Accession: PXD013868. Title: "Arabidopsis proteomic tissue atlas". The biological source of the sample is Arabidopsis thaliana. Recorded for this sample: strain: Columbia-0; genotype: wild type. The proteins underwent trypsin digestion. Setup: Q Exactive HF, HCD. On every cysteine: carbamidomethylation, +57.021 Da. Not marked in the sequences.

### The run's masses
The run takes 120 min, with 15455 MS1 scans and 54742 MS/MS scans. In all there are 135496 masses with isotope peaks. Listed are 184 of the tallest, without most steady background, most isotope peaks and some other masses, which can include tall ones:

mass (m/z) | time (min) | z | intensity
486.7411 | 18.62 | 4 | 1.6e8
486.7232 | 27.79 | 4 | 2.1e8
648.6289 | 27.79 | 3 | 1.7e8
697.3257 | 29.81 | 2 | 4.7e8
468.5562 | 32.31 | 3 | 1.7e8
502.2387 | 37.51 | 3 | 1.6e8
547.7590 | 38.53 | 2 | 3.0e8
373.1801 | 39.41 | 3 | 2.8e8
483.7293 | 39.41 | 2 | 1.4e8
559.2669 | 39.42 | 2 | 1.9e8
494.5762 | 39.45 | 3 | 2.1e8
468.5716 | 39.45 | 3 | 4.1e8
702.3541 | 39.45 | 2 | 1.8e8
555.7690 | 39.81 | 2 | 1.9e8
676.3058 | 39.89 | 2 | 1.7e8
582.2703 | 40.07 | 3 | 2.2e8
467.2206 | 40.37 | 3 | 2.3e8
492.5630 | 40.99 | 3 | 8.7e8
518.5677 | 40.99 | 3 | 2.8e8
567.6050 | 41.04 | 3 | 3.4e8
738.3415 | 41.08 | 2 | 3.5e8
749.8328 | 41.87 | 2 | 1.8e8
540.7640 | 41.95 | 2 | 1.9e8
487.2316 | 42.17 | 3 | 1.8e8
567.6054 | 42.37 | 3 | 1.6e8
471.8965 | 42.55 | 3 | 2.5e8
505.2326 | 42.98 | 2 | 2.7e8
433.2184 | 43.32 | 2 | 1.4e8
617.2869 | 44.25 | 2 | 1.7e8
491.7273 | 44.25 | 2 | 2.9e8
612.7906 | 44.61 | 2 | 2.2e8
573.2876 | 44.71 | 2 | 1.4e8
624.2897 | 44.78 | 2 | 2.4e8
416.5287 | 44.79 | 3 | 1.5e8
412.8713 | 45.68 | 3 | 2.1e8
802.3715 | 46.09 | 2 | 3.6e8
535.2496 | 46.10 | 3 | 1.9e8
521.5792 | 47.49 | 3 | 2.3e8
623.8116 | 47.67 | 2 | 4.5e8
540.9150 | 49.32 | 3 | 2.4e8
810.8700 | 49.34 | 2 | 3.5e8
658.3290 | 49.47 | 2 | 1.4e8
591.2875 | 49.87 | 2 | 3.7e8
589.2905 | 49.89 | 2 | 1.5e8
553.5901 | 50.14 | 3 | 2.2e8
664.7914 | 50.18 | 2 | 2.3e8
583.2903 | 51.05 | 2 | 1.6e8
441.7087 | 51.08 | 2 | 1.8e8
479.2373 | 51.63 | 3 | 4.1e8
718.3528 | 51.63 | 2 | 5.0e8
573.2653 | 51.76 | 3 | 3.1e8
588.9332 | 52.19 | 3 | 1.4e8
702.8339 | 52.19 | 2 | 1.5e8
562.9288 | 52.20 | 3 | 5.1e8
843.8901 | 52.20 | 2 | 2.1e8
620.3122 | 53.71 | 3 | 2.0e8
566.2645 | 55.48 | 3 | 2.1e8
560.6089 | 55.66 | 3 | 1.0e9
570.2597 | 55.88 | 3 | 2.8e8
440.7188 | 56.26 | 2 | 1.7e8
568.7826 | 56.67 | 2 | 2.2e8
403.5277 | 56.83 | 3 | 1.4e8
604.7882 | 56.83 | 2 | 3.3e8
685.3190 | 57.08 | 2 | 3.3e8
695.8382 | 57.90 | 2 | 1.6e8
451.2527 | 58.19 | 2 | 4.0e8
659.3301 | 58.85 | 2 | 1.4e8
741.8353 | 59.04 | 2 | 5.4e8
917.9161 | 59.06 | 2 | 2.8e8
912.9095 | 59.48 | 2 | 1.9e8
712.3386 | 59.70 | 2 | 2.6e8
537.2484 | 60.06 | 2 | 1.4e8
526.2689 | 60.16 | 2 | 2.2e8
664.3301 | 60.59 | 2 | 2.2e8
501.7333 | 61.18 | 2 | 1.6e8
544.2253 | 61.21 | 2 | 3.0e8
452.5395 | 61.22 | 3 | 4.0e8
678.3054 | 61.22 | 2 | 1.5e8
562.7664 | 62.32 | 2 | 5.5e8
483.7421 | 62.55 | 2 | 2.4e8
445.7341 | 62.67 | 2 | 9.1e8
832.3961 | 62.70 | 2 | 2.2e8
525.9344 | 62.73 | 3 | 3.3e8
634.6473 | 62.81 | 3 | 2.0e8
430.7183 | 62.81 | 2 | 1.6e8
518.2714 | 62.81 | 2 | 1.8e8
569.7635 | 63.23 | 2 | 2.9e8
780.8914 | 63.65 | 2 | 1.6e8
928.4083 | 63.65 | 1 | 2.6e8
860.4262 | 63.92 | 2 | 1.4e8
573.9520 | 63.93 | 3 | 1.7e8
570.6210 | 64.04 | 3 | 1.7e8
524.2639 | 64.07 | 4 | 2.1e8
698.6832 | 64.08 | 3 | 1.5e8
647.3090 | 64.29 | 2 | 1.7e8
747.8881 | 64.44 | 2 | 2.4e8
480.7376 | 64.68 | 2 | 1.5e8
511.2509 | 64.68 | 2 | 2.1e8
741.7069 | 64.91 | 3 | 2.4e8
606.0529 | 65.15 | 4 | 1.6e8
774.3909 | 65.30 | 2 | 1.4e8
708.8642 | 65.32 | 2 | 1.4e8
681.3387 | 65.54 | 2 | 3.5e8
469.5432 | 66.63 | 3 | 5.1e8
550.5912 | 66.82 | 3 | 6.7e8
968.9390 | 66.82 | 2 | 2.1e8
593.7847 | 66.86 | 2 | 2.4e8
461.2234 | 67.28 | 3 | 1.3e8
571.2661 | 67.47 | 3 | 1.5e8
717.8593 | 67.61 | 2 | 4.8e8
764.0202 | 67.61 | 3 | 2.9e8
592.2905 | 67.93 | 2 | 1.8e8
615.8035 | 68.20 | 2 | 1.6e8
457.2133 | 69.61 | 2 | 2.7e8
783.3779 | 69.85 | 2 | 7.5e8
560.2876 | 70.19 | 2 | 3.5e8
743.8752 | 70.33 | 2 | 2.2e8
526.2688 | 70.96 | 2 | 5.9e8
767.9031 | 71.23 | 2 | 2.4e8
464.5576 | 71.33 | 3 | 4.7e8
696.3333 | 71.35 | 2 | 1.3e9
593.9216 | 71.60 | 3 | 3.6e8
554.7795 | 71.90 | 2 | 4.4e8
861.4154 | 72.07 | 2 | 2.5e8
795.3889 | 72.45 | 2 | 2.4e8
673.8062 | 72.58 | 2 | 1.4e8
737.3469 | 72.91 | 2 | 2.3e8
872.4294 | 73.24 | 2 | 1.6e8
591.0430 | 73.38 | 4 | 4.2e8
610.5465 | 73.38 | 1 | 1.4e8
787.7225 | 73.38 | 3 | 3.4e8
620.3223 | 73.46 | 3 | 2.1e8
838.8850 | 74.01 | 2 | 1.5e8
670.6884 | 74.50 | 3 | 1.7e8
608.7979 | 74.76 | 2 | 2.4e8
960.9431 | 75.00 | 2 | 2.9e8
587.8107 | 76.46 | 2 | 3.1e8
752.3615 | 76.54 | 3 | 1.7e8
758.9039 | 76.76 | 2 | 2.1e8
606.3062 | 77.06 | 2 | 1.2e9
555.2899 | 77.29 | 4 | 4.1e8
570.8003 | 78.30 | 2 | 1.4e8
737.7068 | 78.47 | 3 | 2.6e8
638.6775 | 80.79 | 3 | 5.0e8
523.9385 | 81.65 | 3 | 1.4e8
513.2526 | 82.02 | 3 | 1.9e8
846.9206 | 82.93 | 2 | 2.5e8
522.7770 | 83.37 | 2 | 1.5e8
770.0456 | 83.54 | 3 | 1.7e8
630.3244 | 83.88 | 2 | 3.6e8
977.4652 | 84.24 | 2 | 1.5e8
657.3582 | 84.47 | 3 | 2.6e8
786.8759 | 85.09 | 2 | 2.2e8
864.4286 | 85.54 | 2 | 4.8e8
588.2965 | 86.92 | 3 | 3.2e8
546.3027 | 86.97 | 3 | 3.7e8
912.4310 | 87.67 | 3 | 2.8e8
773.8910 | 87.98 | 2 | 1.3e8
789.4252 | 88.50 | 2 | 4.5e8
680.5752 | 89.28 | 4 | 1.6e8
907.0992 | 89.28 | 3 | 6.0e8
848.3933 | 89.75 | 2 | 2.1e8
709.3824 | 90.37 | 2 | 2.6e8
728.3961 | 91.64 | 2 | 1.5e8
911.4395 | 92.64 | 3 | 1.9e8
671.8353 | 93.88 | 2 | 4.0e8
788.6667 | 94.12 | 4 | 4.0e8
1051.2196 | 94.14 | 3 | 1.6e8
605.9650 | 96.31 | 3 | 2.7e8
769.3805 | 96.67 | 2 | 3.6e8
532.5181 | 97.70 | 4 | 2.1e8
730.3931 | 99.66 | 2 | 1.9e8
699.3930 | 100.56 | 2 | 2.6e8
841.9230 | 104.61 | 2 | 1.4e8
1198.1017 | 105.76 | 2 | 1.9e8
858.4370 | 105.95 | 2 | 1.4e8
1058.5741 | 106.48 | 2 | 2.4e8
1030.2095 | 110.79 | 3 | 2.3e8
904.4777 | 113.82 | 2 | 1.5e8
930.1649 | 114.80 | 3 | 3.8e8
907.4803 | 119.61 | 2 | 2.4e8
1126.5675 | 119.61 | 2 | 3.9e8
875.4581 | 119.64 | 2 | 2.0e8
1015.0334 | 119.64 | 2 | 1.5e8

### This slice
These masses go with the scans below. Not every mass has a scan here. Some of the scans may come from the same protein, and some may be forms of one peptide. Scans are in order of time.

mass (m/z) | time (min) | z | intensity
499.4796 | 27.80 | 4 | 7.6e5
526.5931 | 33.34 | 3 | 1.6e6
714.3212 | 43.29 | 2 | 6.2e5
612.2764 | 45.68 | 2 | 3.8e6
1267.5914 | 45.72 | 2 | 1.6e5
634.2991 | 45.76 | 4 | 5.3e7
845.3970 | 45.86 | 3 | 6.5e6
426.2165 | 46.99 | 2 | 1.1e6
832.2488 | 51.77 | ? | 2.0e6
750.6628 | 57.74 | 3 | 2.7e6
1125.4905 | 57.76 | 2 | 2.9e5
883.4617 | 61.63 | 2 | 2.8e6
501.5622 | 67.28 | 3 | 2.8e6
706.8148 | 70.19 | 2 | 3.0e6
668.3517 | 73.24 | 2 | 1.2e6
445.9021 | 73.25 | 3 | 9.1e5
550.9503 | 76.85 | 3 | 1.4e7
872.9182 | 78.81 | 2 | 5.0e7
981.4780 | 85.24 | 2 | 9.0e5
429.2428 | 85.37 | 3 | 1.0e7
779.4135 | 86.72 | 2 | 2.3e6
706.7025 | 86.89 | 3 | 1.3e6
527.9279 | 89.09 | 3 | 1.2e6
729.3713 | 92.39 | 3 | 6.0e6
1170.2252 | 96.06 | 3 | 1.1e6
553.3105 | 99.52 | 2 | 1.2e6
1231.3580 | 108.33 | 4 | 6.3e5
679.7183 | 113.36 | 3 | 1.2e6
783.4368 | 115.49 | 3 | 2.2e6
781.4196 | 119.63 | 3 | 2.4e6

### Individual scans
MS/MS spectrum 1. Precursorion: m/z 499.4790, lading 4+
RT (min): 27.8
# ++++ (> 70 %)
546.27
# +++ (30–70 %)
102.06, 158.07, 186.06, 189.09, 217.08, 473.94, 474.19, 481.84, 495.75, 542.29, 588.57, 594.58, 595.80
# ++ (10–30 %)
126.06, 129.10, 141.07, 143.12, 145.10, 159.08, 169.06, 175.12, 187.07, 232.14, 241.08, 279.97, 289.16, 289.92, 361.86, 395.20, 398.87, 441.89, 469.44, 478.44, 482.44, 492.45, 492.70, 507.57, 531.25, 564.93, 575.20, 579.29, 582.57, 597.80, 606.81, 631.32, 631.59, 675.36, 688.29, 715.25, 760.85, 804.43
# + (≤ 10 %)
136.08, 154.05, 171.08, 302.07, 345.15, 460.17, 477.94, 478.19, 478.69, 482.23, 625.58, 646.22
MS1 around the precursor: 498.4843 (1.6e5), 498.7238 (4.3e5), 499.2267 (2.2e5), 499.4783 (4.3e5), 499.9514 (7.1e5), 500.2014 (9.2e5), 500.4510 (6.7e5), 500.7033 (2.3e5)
Putative peptide: SGEDADASAVTGEEDEKKR via the M+1 peak
Probability correct: 0.99
Not ruled out: none in contention
Source protein: bZIP transcription factor 17 (BZIP17, O22208)
Peaks accounted for: 175.12 y1, 804.43 y6, 495.75 y8^2+, 546.27 y9^2+, 595.80 y10^2+, 631.32 y11^2+, 460.17 b5, 575.20 b6, 646.22 b7, 715.25 b8-H2O, 102.06 imm E

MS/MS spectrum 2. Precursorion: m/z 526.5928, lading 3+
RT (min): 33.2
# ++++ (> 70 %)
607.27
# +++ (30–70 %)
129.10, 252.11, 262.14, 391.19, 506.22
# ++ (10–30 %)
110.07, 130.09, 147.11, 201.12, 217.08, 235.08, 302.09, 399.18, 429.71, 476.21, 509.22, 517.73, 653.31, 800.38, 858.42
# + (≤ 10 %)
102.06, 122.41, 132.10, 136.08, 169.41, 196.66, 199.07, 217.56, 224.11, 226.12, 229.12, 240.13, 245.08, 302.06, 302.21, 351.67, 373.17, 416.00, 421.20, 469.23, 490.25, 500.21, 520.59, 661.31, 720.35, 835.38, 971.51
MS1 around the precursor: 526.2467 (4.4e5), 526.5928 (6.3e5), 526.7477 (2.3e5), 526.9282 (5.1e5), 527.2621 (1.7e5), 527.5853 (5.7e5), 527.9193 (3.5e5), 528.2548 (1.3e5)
Putative peptide: KKEIDEDLTDESR
Probability correct: 0.99
Not ruled out: none in contention
Source protein: bZIP transcription factor 17 (BZIP17, O22208)
Peaks accounted for: 391.19 y3, 506.22 y4, 607.27 y5, 720.35 y6, 835.38 y7, 129.10 b2^2+, 858.42 b7, 429.71 b7^2+, 971.51 b8, 351.67 y6-H2O^2+, 421.20 b7-NH3^2+, 520.59 precursor-H2O^3+, 199.07 internal-TD-H2O, 201.12 internal-ID-CO, 217.08 internal-TD, 229.12 internal-ID, 245.08 internal-DE, 102.06 imm E

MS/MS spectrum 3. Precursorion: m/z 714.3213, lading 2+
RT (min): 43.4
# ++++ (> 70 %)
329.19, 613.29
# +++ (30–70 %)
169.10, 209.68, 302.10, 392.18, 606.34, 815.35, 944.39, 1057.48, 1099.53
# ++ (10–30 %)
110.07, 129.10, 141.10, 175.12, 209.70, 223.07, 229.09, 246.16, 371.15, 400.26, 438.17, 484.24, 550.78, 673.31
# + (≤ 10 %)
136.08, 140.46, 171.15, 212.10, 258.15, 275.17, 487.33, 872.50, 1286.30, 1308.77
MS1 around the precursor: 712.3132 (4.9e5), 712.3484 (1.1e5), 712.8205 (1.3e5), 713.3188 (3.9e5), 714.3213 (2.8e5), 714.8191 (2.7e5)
Putative peptide: SDPALESDTSSYR
Probability correct: 0.90
Not ruled out: none in contention
Source protein: Probable E3 ubiquitin-protein ligase RHY1A (RHY1A, Q852U6)
Peaks accounted for: 175.12 y1, 944.39 y8, 1057.48 y9, 371.15 b4, 484.24 b5, 613.29 b6, 815.35 b8, 136.08 imm Y

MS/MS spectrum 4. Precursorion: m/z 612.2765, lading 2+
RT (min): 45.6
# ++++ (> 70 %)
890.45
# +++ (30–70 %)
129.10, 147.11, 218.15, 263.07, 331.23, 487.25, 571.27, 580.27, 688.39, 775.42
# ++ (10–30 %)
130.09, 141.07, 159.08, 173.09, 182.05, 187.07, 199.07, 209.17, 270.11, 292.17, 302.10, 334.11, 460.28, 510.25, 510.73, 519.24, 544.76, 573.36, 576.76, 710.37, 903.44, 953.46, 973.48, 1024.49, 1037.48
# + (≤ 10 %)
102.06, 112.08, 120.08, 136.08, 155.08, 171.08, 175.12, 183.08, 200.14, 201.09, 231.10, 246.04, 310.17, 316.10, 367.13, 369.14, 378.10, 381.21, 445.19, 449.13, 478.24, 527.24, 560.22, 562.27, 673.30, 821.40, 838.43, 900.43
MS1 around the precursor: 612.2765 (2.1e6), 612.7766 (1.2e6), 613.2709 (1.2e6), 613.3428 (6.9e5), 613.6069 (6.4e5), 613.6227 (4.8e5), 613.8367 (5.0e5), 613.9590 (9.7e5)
Putative peptide: ADM[Oxidation]DSDLELAK
Probability correct: 0.99
Not ruled out: none in contention
Source protein: DNA replication licensing factor MCM7 (MCM7, P43299)
Peaks accounted for: 147.11 y1, 218.15 y2, 331.23 y3, 460.28 y4, 573.36 y5, 688.39 y6, 775.42 y7, 890.45 y8, 1037.48 y9, 519.24 y9^2+, 576.76 y10^2+, 187.07 b2, 334.11 b3, 449.13 b4, 129.10 y1-H2O, 130.09 y1-NH3, 200.14 y2-H2O, 973.48 y9-CH4SO, 487.25 y9-CH4SO^2+, 510.73 y9-NH3^2+, 544.76 y10-CH4SO^2+, 270.11 b3-CH4SO, 316.10 b3-H2O, 159.08 a2, 580.27 precursor-CH4SO^2+, 263.07 internal-DM[Oxidation], 378.10 internal-DM[Oxidation]D, 445.19 internal-SDLE, 102.06 imm E
Another precursor seems to contribute: EAADQSLEAYK, charge 2, m/z 612.79; its peaks: 201.09 b2, 310.17 y2, 381.21 y3, 710.37 y6, 838.43 y7, 953.46 y8, 1024.49 y9

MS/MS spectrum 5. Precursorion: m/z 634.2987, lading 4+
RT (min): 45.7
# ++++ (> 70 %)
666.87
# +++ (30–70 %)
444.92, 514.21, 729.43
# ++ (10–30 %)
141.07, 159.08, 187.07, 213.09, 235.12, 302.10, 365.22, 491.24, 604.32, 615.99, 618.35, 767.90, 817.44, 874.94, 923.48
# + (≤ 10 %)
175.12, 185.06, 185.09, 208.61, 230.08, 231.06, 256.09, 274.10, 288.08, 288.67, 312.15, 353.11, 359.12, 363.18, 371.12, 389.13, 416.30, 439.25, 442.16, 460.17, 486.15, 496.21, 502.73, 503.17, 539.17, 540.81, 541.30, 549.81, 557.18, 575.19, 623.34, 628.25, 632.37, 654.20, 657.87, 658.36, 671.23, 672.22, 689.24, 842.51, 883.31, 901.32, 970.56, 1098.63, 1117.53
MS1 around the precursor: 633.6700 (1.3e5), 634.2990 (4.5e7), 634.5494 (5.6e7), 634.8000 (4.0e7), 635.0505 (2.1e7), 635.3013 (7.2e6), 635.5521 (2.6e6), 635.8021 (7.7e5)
Putative peptide: ADDGTDNPDVSDPHQQIPSEIKR
Probability correct: 0.99
Not ruled out: none in contention
Source protein: DNA replication licensing factor MCM7 (MCM7, P43299)
Peaks accounted for: 175.12 y1, 416.30 y3, 632.37 y5, 729.43 y6, 365.22 y6^2+, 842.51 y7, 970.56 y8, 1098.63 y9, 549.81 y9^2+, 618.35 y10^2+, 666.87 y11^2+, 444.92 y11^3+, 767.90 y13^2+, 817.44 y14^2+, 874.94 y15^2+, 923.48 y16^2+, 615.99 y16^3+, 187.07 b2, 302.10 b3, 359.12 b4, 460.17 b5, 575.19 b6, 689.24 b7, 901.32 b9, 540.81 y9-H2O^2+, 541.30 y9-NH3^2+, 657.87 y11-H2O^2+, 658.36 y11-NH3^2+, 442.16 b5-H2O, 557.18 b6-H2O, 671.23 b7-H2O, 672.22 b7-NH3, 883.31 b9-H2O, 159.08 a2, 274.10 a3, 185.09 internal-PS, 213.09 internal-PD, 230.08 internal-DN, 231.06 internal-DD, 235.12 internal-PH, 288.08 internal-DDG, 312.15 internal-PDV, 363.18 internal-PHQ, 389.13 internal-DDGT, 491.24 internal-PHQQ, 514.21 internal-PDVSD, 604.32 internal-PHQQI

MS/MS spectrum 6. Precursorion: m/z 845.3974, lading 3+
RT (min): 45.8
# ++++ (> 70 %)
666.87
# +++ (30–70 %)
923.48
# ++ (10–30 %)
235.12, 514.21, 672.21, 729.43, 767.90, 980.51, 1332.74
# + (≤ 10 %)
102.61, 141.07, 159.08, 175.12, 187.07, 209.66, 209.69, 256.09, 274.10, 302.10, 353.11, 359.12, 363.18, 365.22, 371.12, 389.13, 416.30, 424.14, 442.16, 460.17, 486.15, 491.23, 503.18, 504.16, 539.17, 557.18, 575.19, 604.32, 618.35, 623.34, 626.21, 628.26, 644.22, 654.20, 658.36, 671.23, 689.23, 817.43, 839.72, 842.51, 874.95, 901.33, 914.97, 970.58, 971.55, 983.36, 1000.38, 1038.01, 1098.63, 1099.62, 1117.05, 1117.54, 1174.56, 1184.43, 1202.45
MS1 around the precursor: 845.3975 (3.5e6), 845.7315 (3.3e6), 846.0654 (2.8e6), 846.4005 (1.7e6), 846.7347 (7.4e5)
Same neutral mass as scan 5, at another charge and at about the same time. Recurring here: that scan's y8, y9, y10^2+, y11^2+, y13^2+, y14^2+, y15^2+ and y16^2+.
Putative peptide: ADDGTDNPDVSDPHQQIPSEIKR
Probability correct: 0.99
Not ruled out: none in contention
Source protein: DNA replication licensing factor MCM7 (MCM7, P43299)
Peaks accounted for: 175.12 y1, 416.30 y3, 729.43 y6, 365.22 y6^2+, 842.51 y7, 970.58 y8, 1098.63 y9, 618.35 y10^2+, 1332.74 y11, 666.87 y11^2+, 767.90 y13^2+, 817.43 y14^2+, 874.95 y15^2+, 923.48 y16^2+, 980.51 y17^2+, 1038.01 y18^2+, 1117.05 y20^2+, 1174.56 y21^2+, 187.07 b2, 302.10 b3, 359.12 b4, 460.17 b5, 575.19 b6, 689.23 b7, 1000.38 b10, 1202.45 b12, 658.36 y11-NH3^2+, 914.97 y16-NH3^2+, 442.16 b5-H2O, 557.18 b6-H2O, 671.23 b7-H2O, 672.21 b7-NH3, 983.36 b10-NH3, 1184.43 b12-H2O, 159.08 a2, 274.10 a3, 839.72 precursor-NH3^3+, 235.12 internal-PH, 363.18 internal-PHQ, 389.13 internal-DDGT, 491.23 internal-PHQQ, 514.21 internal-PDVSD, 604.32 internal-PHQQI

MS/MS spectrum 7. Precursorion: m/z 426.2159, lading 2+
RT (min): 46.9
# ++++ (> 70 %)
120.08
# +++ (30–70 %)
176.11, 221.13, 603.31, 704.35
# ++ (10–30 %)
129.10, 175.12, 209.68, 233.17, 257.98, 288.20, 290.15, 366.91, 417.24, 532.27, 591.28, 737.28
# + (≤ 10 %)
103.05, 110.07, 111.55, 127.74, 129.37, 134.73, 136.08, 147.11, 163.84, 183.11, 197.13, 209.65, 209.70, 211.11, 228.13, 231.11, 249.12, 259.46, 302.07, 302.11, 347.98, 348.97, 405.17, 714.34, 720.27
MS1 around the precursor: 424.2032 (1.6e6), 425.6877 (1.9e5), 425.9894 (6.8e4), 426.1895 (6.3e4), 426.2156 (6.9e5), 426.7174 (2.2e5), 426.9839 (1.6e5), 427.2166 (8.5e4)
Putative peptide: FTADELR
Probability correct: 0.99
Not ruled out: none in contention
Source protein: Elongation factor 2 (LOS1, Q9ASR1)
Peaks accounted for: 175.12 y1, 288.20 y2, 417.24 y3, 532.27 y4, 603.31 y5, 704.35 y6, 249.12 b2, 231.11 b2-H2O, 221.13 a2, 120.08 imm F

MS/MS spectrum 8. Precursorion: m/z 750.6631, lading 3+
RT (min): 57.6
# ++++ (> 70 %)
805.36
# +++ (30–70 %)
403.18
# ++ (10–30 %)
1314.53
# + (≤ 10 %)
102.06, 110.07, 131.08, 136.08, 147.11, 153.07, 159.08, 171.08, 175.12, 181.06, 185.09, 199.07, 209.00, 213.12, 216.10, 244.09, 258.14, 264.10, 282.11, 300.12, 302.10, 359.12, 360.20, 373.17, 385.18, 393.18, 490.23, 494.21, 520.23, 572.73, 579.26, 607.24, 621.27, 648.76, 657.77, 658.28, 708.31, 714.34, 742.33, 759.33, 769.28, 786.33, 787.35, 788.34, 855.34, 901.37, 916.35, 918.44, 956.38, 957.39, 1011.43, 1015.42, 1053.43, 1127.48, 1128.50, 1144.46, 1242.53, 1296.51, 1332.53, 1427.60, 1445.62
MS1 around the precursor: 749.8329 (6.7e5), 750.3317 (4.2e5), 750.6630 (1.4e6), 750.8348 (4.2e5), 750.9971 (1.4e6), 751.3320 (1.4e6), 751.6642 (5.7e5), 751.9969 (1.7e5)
Putative peptide: NEDGTDHFVESTIPSTCANR
Probability correct: 0.99
Not ruled out: none in contention
Source protein: Autophagy-related protein 16 (ATG16, Q6NNP0)
Peaks accounted for: 175.12 y1, 360.20 y3, 520.23 y4, 621.27 y5, 708.31 y6, 805.36 y7, 403.18 y7^2+, 918.44 y8, 244.09 b2, 359.12 b3, 769.28 b7, 916.35 b8, 1015.42 b9, 1144.46 b10, 572.73 b10^2+, 1332.53 b12, 1445.62 b13, 787.35 y7-H2O, 788.34 y7-NH3, 607.24 b11-H2O^2+, 1314.53 b12-H2O, 657.77 b12-H2O^2+, 1427.60 b13-H2O, 216.10 a2, 185.09 internal-PS, 102.06 imm E, 110.07 imm H
Another precursor seems to contribute: SAVDGLTEM[Oxidation]SESEK, charge 2, m/z 749.83; its peaks: 147.11 y1, 159.08 b2, 258.14 b3, 373.17 b4, 579.26 y5, 855.34 y7

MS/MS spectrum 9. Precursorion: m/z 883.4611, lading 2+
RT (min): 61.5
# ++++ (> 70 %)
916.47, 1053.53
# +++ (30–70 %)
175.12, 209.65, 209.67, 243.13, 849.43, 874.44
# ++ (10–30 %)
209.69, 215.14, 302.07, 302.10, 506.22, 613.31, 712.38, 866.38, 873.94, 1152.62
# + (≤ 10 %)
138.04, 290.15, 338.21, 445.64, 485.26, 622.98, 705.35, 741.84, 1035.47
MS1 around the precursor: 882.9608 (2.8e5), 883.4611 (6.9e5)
Putative peptide: EIIEQVHPTLVSEDR via the M+1 peak
Probability correct: 0.99
Not ruled out: none in contention
Source protein: PAP/OAS1 substrate-binding domain superfamily (AN1_LOCUS15522, A0A654FEX3)
Peaks accounted for: 175.12 y1, 290.15 y2, 506.22 y4, 916.47 y8, 1053.53 y9, 1152.62 y10, 705.35 y12^2+, 243.13 b2, 485.26 b4, 613.31 b5, 712.38 b6, 849.43 b7, 338.21 b3-H2O, 215.14 a2, 873.94 precursor-H2O^2+, 874.44 precursor-NH3^2+

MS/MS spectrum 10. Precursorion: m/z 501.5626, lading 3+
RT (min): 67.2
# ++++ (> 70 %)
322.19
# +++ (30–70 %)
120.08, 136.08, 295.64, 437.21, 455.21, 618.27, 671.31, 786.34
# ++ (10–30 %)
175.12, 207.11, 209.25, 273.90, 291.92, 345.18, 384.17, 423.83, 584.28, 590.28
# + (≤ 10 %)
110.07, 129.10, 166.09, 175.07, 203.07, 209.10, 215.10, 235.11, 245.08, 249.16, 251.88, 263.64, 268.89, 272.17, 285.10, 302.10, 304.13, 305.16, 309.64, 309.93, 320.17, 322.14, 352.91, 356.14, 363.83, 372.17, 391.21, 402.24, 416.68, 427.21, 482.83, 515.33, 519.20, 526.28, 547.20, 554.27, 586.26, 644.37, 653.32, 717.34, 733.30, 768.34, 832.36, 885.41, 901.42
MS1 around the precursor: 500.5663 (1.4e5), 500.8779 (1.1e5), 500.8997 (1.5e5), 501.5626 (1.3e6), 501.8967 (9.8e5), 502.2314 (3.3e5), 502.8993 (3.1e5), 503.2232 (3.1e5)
Putative peptide: VM[Oxidation]HAYVDSFDFR
Probability correct: 0.99
Not ruled out: none in contention
Source protein: Brefeldin A-inhibited guanine nucleotide-exchange protein 2 (BIG2, Q9LZX8)
Peaks accounted for: 175.12 y1, 322.19 y2, 437.21 y3, 584.28 y4, 671.31 y5, 786.34 y6, 885.41 y7, 384.17 b3, 455.21 b4, 618.27 b5, 309.64 b5^2+, 717.34 b6, 416.68 b7^2+, 305.16 y2-NH3, 320.17 b3-CH4SO, 391.21 b4-CH4SO, 554.27 b5-CH4SO, 427.21 a4, 590.28 a5, 175.07 internal-DS-CO, 203.07 internal-DS, 207.11 internal-AY-CO, 209.10 internal-HA, 215.10 internal-VD, 235.11 internal-AY, 285.10 internal-M[Oxidation]H, 356.14 internal-M[Oxidation]HA, 372.17 internal-HAY, 519.20 internal-M[Oxidation]HAY, 110.07 imm H, 120.08 imm F, 136.08 imm Y

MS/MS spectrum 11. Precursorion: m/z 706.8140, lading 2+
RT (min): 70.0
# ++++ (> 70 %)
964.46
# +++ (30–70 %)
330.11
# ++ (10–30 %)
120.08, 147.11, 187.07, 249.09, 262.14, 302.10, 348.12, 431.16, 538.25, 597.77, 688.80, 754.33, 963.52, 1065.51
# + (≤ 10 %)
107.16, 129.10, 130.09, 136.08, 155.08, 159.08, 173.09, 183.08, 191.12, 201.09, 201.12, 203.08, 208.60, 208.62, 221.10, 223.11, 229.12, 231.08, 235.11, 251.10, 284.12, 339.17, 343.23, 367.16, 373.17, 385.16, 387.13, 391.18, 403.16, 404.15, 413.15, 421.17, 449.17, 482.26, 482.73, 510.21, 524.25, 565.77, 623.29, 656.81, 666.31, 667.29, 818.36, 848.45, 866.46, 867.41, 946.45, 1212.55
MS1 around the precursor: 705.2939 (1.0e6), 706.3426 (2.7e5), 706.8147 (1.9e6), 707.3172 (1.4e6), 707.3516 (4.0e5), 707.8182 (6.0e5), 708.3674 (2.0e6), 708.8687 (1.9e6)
Putative peptide: EAM[Oxidation]TPLSEFEDK
Probability correct: 0.99
Not ruled out: none in contention
Source protein: Elongation factor 2 (LOS1, Q9ASR1)
Peaks accounted for: 147.11 y1, 262.14 y2, 391.18 y3, 538.25 y4, 667.29 y5, 754.33 y6, 867.41 y7, 964.46 y8, 482.73 y8^2+, 1065.51 y9, 1212.55 y10, 201.09 b2, 348.12 b3, 449.17 b4, 129.10 y1-H2O, 130.09 y1-NH3, 373.17 y3-H2O, 946.45 y8-H2O, 524.25 y9-H2O^2+, 597.77 y10-H2O^2+, 183.08 b2-H2O, 284.12 b3-CH4SO, 330.11 b3-H2O, 431.16 b4-H2O, 173.09 a2, 201.12 internal-LS, 221.10 internal-M[Oxidation]T-CO, 231.08 internal-M[Oxidation]T-H2O, 249.09 internal-M[Oxidation]T, 120.08 imm F

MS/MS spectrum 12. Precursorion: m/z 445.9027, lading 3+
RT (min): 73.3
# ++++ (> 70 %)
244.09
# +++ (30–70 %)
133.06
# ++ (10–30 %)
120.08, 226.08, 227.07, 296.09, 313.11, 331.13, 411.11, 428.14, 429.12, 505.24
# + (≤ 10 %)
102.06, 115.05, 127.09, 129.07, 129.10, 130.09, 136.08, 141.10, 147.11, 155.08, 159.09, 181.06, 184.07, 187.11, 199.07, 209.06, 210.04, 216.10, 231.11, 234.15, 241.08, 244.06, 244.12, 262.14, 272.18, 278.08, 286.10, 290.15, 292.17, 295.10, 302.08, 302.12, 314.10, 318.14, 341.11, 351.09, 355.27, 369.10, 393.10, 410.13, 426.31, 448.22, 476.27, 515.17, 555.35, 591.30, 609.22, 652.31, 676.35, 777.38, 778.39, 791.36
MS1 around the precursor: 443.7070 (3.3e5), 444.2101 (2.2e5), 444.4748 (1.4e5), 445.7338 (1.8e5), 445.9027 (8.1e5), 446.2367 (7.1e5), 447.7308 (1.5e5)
Putative peptide: KILAEEFGWDK
Probability correct: 0.98
Not ruled out: none in contention
Source protein: Elongation factor 2 (LOS1, Q9ASR1)
Peaks accounted for: 147.11 y1, 262.14 y2, 448.22 y3, 505.24 y4, 652.31 y5, 355.27 b3, 426.31 b4, 555.35 b5, 129.10 y1-H2O, 130.09 y1-NH3, 216.10 y3-NH3^2+, 244.12 y4-H2O^2+, 318.14 y5-NH3^2+, 102.06 imm E, 120.08 imm F, 159.09 imm W

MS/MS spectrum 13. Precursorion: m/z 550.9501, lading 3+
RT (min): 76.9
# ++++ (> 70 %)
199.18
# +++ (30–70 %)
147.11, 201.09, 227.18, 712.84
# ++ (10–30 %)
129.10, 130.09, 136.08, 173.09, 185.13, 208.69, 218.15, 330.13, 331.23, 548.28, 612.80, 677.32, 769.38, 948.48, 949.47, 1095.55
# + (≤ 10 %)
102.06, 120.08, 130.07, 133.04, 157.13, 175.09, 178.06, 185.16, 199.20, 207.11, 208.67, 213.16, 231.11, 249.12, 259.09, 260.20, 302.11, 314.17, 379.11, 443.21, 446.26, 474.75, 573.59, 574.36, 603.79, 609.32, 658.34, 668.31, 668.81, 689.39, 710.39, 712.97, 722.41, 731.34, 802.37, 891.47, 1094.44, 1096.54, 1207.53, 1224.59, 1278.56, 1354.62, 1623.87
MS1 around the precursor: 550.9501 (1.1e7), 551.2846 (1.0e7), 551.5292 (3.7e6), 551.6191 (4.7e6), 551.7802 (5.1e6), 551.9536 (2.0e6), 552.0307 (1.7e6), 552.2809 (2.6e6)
Putative peptide: ILAEEFGW[Oxidation]DKDLAK
Probability correct: 0.75
Not ruled out: something unlisted (0.25)
Source protein: Elongation factor 2 (LOS1, Q9ASR1), if the peptide is right
Peaks accounted for: 147.11 y1, 218.15 y2, 331.23 y3, 446.26 y4, 574.36 y5, 689.39 y6, 948.48 y8, 474.75 y8^2+, 1095.55 y9, 548.28 y9^2+, 1224.59 y10, 612.80 y10^2+, 677.32 y11^2+, 712.84 y12^2+, 769.38 y13^2+, 227.18 b2, 129.10 y1-H2O, 130.09 y1-NH3, 603.79 y10-H2O^2+, 668.31 y11-H2O^2+, 199.18 a2, 157.13 internal-LA-CO, 173.09 internal-AE-CO, 185.13 internal-LA, 201.09 internal-AE, 259.09 internal-EE, 314.17 internal-LAE, 330.13 internal-AEE, 443.21 internal-LAEE, 102.06 imm E, 120.08 imm F, 668.81 y11-H2O^2+ isotope

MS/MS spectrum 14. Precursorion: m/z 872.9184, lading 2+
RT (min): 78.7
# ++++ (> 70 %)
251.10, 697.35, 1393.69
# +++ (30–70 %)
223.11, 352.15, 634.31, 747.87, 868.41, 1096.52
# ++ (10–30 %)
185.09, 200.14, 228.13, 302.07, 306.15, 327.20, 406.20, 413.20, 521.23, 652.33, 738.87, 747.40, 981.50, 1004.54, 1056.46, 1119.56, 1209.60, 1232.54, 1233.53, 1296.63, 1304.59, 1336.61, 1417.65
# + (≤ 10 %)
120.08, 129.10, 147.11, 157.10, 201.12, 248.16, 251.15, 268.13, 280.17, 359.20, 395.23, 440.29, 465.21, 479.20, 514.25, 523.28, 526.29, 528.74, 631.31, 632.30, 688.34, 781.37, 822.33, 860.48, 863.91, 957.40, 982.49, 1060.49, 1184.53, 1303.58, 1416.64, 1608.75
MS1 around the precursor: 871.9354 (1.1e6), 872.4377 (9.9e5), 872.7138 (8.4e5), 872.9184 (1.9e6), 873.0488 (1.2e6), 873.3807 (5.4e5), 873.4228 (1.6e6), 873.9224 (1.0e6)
Putative peptide: SYTPSLDLSEEQFTK
Probability correct: 0.99
Not ruled out: none in contention
Source protein: Anthranilate synthase alpha subunit 2, chloroplastic (ASA2, P32069)
Peaks accounted for: 147.11 y1, 248.16 y2, 395.23 y3, 523.28 y4, 652.33 y5, 781.37 y6, 868.41 y7, 981.50 y8, 1096.52 y9, 1209.60 y10, 1296.63 y11, 1393.69 y12, 697.35 y12^2+, 747.87 y13^2+, 251.10 b2, 352.15 b3, 129.10 y1-H2O, 634.31 y5-H2O, 688.34 y12-H2O^2+, 738.87 y13-H2O^2+, 631.31 b6-H2O, 223.11 a2, 863.91 precursor-H2O^2+, 157.10 internal-PS-CO, 185.09 internal-PS, 201.12 internal-SL, 413.20 internal-PSLD, 526.29 internal-PSLDL, 120.08 imm F

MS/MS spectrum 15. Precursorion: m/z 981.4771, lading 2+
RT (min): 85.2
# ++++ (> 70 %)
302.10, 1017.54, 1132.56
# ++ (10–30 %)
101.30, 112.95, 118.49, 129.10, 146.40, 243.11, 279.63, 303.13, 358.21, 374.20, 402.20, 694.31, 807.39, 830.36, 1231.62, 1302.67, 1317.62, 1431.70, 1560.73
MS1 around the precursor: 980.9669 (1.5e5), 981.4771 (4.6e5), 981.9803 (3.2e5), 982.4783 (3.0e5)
Putative peptide: TSNVEEAVDPILGDNFNK
Probability correct: 0.99
Not ruled out: none in contention
Source protein: Cysteine-rich receptor-like protein kinase 3 (CRK3, Q9CAL2)
Peaks accounted for: 694.31 y6, 807.39 y7, 1017.54 y9, 1132.56 y10, 1231.62 y11, 1302.67 y12, 1431.70 y13, 1560.73 y14, 303.13 b3, 402.20 b4, 129.10 y1-H2O, 374.20 a4

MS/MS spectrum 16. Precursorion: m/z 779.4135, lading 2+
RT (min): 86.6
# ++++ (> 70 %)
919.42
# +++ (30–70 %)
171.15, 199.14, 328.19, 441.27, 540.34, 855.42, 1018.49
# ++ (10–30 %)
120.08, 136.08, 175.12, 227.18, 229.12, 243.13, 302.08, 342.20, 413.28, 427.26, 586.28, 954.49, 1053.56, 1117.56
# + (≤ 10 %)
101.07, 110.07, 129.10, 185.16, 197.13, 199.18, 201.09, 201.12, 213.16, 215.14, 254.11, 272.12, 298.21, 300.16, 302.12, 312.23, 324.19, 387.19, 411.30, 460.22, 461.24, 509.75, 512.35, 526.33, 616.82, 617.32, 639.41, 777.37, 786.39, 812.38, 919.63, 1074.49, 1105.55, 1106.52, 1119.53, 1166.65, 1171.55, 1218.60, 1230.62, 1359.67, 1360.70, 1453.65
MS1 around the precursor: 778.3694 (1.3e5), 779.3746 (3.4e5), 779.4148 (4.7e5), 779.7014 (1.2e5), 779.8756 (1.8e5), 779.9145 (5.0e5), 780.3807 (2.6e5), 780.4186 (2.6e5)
Putative peptide: VVEIVVPELEEM[Oxidation]R
Probability correct: 0.99
Not ruled out: none in contention
Source protein: Fatty acid amide hydrolase (FAAH, Q7XJJ7)
Peaks accounted for: 175.12 y1, 919.42 y7, 1018.49 y8, 509.75 y8^2+, 1117.56 y9, 199.14 b2, 328.19 b3, 441.27 b4, 540.34 b5, 639.41 b6, 855.42 y7-CH4SO, 954.49 y8-CH4SO, 1053.56 y9-CH4SO, 171.15 a2, 512.35 a5, 185.16 internal-IV-CO, 197.13 internal-VP, 201.12 internal-VE-CO, 213.16 internal-IV, 215.14 internal-EI-CO, 229.12 internal-VE, 243.13 internal-EI, 312.23 internal-IVV, 324.19 internal-VEI-H2O, 342.20 internal-VEI

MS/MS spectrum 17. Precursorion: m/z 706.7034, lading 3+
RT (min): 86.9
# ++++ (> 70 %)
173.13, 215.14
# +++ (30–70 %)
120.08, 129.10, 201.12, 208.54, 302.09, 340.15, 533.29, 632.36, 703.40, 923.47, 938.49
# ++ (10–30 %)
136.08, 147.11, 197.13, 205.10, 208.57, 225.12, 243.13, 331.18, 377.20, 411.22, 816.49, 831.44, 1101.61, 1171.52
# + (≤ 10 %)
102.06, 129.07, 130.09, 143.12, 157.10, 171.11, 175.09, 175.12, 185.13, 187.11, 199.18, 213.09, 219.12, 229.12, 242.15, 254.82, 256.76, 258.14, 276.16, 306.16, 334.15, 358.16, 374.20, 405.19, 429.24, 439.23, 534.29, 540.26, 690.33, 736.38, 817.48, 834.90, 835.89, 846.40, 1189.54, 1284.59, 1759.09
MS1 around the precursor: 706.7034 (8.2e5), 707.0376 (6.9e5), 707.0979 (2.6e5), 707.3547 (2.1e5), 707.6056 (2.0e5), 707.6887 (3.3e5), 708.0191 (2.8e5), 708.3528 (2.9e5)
Putative peptide: EIDVTEW[Oxidation]KGDILAVGVTEK
Probability correct: 0.70
Not ruled out: something unlisted (0.30)
Source protein: Leucine aminopeptidase 2, chloroplastic (LAP2, Q944P7) (or a close relative), if the peptide is right
Peaks accounted for: 147.11 y1, 276.16 y2, 377.20 y3, 533.29 y5, 632.36 y6, 703.40 y7, 816.49 y8, 1101.61 y11, 831.44 y15^2+, 938.49 y17^2+, 243.13 b2, 358.16 b3, 1189.54 b10, 129.10 y1-H2O, 130.09 y1-NH3, 258.14 y2-H2O, 225.12 b2-H2O, 340.15 b3-H2O, 439.23 b4-H2O, 540.26 b5-H2O, 1171.52 b10-H2O, 102.06 a1, 215.14 a2, 143.12 internal-AV-CO, 157.10 internal-VG, 171.11 internal-AV, 173.13 internal-VT-CO, 185.13 internal-LA, 201.12 internal-VT, 229.12 internal-ID, 331.18 internal-W[Oxidation]K, 429.24 internal-IDVT

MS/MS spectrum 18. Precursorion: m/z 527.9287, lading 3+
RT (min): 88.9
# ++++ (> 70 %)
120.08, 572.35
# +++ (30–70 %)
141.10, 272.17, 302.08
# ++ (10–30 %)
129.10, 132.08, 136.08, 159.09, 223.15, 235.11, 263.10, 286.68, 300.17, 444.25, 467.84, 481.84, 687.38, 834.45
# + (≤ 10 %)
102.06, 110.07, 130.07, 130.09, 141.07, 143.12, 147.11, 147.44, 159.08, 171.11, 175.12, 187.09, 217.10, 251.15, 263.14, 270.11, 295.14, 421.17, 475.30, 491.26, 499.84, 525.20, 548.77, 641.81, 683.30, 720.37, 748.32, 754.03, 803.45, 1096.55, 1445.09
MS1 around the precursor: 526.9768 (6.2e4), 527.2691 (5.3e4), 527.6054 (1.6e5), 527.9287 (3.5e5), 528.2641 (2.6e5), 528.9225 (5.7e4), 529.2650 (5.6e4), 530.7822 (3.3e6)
Putative peptide: LWGEN[Deamidated]FFDPATRK
Probability correct: 0.99
Not ruled out: none in contention
Source protein: Elongation factor 2 (LOS1, Q9ASR1)
Peaks accounted for: 147.11 y1, 475.30 y4, 572.35 y5, 286.68 y5^2+, 687.38 y6, 834.45 y7, 491.26 y8^2+, 1096.55 y9, 548.77 y9^2+, 641.81 y11^2+, 300.17 b2, 748.32 b6, 129.10 y1-H2O, 130.09 y1-NH3, 272.17 a2, 235.11 internal-N[Deamidated]F-CO, 263.10 internal-N[Deamidated]F, 295.14 internal-FF, 525.20 internal-N[Deamidated]FFD, 102.06 imm E, 120.08 imm F, 159.09 imm W

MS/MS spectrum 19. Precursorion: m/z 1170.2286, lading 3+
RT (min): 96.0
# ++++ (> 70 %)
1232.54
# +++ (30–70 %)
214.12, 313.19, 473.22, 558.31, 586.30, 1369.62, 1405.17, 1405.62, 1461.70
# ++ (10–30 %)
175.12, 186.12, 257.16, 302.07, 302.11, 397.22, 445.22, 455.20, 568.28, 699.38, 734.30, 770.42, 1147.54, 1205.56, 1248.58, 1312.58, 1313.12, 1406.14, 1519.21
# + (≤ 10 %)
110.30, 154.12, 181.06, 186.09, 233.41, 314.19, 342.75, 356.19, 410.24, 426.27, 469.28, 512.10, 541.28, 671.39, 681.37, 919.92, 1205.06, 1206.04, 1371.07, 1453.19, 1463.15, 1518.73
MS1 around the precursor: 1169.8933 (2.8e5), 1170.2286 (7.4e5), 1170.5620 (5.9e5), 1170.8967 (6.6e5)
Putative peptide: AGGVGMILANGASN[Deamidated]GEGLVGDAHLIPACAVGSNEGDR via the M+1 peak
Probability correct: 0.90
Not ruled out: none in contention
Source protein: Subtilisin-like protease SBT1.6 (SBT1.6, O49607)
Peaks accounted for: 175.12 y1, 734.30 y7, 1232.54 y12, 919.92 y18^2+, 1147.54 y23^2+, 1205.06 y24^2+, 1248.58 y25^2+, 1312.58 y27^2+, 1369.62 y28^2+, 1405.17 y29^2+, 1461.70 y30^2+, 186.09 b3, 473.22 b6, 586.30 b7, 699.38 b8, 770.42 b9, 1453.19 y30-NH3^2+, 455.20 b6-H2O, 568.28 b7-H2O, 681.37 b8-H2O, 445.22 a6, 558.31 a7, 671.39 a8, 214.12 internal-GGV, 356.19 internal-LANG, 1205.56 y24^2+ isotope

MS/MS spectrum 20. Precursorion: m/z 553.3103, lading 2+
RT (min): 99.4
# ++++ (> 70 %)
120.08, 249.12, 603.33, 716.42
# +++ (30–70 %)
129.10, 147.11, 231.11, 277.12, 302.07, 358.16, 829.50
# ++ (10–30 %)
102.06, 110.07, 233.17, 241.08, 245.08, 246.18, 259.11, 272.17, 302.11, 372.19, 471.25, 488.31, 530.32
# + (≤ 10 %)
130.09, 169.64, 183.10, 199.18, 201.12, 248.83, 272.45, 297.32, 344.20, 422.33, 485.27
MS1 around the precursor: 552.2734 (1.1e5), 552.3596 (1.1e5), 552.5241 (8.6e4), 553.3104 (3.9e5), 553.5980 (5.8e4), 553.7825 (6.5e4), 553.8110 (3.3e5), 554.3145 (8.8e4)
Putative peptide: EFLLDEIVK
Probability correct: 0.99
Not ruled out: none in contention
Source protein: Protein kinase domain-containing protein (At3g24190, A0A384KHA5)
Peaks accounted for: 147.11 y1, 246.18 y2, 488.31 y4, 603.33 y5, 716.42 y6, 829.50 y7, 277.12 b2, 129.10 y1-H2O, 130.09 y1-NH3, 259.11 b2-H2O, 372.19 b3-H2O, 485.27 b4-H2O, 102.06 a1, 249.12 a2, 245.08 internal-DE, 358.16 internal-LDE, 471.25 internal-LLDE, 120.08 imm F

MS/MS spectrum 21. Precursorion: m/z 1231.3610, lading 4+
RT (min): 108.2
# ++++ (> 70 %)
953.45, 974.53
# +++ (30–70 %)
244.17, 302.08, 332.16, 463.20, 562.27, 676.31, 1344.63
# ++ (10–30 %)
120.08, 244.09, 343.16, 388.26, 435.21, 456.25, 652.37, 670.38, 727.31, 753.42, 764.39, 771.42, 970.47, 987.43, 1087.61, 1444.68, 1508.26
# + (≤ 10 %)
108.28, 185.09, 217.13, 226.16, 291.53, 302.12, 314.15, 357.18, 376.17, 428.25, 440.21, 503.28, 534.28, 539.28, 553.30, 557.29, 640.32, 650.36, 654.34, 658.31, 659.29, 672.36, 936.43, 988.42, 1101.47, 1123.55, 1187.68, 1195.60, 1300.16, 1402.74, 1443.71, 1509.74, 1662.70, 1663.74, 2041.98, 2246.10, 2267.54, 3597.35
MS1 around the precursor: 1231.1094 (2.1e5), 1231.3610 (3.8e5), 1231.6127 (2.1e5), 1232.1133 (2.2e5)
Putative peptide: unidentified

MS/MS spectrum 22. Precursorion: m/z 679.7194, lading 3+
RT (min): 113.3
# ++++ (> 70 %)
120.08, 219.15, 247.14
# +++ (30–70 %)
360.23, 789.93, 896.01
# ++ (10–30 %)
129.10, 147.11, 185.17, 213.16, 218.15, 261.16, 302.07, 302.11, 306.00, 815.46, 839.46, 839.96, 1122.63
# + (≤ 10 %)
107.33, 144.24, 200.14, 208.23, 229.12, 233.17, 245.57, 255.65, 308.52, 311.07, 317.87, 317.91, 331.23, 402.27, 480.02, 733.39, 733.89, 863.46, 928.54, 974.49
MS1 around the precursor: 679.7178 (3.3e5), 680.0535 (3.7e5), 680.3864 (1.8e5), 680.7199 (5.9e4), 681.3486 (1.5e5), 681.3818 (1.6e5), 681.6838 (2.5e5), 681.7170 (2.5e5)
Putative peptide: VFLVLDEVGHLGQLDALAK
Probability correct: 0.99
Not ruled out: none in contention
Source protein: ADP-ribosyl cyclase/cyclic ADP-ribose hydrolase (At3g44400, Q56YL9)
Peaks accounted for: 147.11 y1, 218.15 y2, 331.23 y3, 402.27 y4, 815.46 y8, 928.54 y9, 1122.63 y11, 733.39 y14^2+, 789.93 y15^2+, 839.46 y16^2+, 896.01 y17^2+, 247.14 b2, 360.23 b3, 129.10 y1-H2O, 200.14 y2-H2O, 219.15 a2, 185.17 internal-LV-CO, 213.16 internal-LV, 229.12 internal-LD, 233.17 internal-FL-CO, 261.16 internal-FL, 120.08 imm F, 733.89 y14^2+ isotope, 839.96 y16^2+ isotope

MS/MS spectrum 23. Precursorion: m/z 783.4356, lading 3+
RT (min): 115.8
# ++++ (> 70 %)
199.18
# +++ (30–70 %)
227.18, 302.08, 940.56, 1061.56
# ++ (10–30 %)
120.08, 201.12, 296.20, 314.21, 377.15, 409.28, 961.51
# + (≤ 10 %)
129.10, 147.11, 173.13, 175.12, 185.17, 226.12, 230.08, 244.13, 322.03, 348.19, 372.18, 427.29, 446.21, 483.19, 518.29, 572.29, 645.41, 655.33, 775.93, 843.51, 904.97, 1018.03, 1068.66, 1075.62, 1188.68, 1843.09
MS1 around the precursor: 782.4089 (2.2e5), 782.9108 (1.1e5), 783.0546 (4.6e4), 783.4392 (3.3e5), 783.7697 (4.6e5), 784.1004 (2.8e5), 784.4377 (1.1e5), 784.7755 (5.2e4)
Putative peptide: IISIIEEFGYDKPPTPFLIR
Probability correct: 0.99
Not ruled out: none in contention
Source protein: Fatty acid amide hydrolase (FAAH, Q7XJJ7)
Peaks accounted for: 175.12 y1, 645.41 y5, 843.51 y7, 940.56 y8, 1068.66 y9, 775.93 y13^2+, 904.97 y15^2+, 961.51 y16^2+, 1061.56 y18^2+, 227.18 b2, 314.21 b3, 427.29 b4, 296.20 b3-H2O, 409.28 b4-H2O, 199.18 a2, 173.13 internal-IS-CO, 201.12 internal-IS, 244.13 internal-DK, 483.19 internal-FGYD, 120.08 imm F

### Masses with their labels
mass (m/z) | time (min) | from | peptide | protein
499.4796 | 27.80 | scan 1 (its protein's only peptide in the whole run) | SGEDADASAVTGEEDEKKR via the M+1 peak | BZIP17 (rests on one peptide)
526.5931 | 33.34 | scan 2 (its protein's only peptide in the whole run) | KKEIDEDLTDESR | BZIP17 (rests on one peptide)
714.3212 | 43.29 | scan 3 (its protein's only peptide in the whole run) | SDPALESDTSSYR | RHY1A (rests on one peptide)
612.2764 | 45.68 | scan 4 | ADM[Oxidation]DSDLELAK | MCM7
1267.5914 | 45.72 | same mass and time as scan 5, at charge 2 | ADDGTDNPDVSDPHQQIPSEIKR | MCM7
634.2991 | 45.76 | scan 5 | ADDGTDNPDVSDPHQQIPSEIKR | MCM7
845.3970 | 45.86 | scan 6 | ADDGTDNPDVSDPHQQIPSEIKR | MCM7
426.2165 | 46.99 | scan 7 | FTADELR | LOS1
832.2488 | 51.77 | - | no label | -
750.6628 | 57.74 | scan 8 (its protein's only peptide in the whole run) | NEDGTDHFVESTIPSTCANR | ATG16 (rests on one peptide)
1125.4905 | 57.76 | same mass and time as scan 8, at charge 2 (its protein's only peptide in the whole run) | NEDGTDHFVESTIPSTCANR | ATG16 (rests on one peptide)
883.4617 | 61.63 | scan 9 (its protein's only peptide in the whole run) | EIIEQVHPTLVSEDR via the M+1 peak | PAP/OAS1 substrate-binding domain superfamily (A0A654FEX3) (rests on one peptide)
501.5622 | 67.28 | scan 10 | VM[Oxidation]HAYVDSFDFR | BIG2
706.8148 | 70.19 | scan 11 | EAM[Oxidation]TPLSEFEDK | LOS1
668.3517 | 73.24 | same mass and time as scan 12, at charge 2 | KILAEEFGWDK | LOS1
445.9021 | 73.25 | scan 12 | KILAEEFGWDK | LOS1
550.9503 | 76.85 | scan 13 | ILAEEFGW[Oxidation]DKDLAK (uncertain) | LOS1, if the peptide is right
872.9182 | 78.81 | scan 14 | SYTPSLDLSEEQFTK | ASA2
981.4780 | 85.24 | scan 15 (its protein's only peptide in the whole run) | TSNVEEAVDPILGDNFNK | CRK3 (rests on one peptide)
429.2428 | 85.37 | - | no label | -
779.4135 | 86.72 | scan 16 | VVEIVVPELEEM[Oxidation]R | FAAH
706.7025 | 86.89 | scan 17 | EIDVTEW[Oxidation]KGDILAVGVTEK (uncertain) | LAP2 (or a close relative), if the peptide is right
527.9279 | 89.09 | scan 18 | LWGEN[Deamidated]FFDPATRK | LOS1
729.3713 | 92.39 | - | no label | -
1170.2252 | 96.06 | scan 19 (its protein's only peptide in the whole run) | AGGVGMILANGASN[Deamidated]GEGLVGDAHLIPACAVGSNEGDR via the M+1 peak | SBT1.6 (rests on one peptide)
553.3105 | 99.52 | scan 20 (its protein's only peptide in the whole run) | EFLLDEIVK | Protein kinase domain-containing protein (A0A384KHA5) (rests on one peptide)
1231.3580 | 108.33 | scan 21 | no label | -
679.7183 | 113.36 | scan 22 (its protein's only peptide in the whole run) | VFLVLDEVGHLGQLDALAK | ADP-ribosyl cyclase/cyclic ADP-ribose hydrolase (Q56YL9) (rests on one peptide)
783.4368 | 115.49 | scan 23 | IISIIEEFGYDKPPTPFLIR | FAAH
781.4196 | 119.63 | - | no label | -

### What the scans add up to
- Scans 1 and 2: 2 peptides of bZIP transcription factor 17 (BZIP17, O22208). These scans cover residues 195-207 and 214-232 of its 721 residues.
- Scans 4, 5 and 6: 2 peptides of DNA replication licensing factor MCM7 (MCM7, P43299). These scans cover residues 104-126 and 520-530 of its 716 residues.
- Scans 7, 11, 12 and 18: 4 peptides of Elongation factor 2 (LOS1, Q9ASR1). These scans cover residues 4-10, 244-256, 618-628 and 831-842 of its 843 residues. Scan 13 may belong here too.
- Scans 16 and 23: 2 peptides of Fatty acid amide hydrolase (FAAH, Q7XJJ7). These scans cover residues 152-171 and 426-438 of its 607 residues.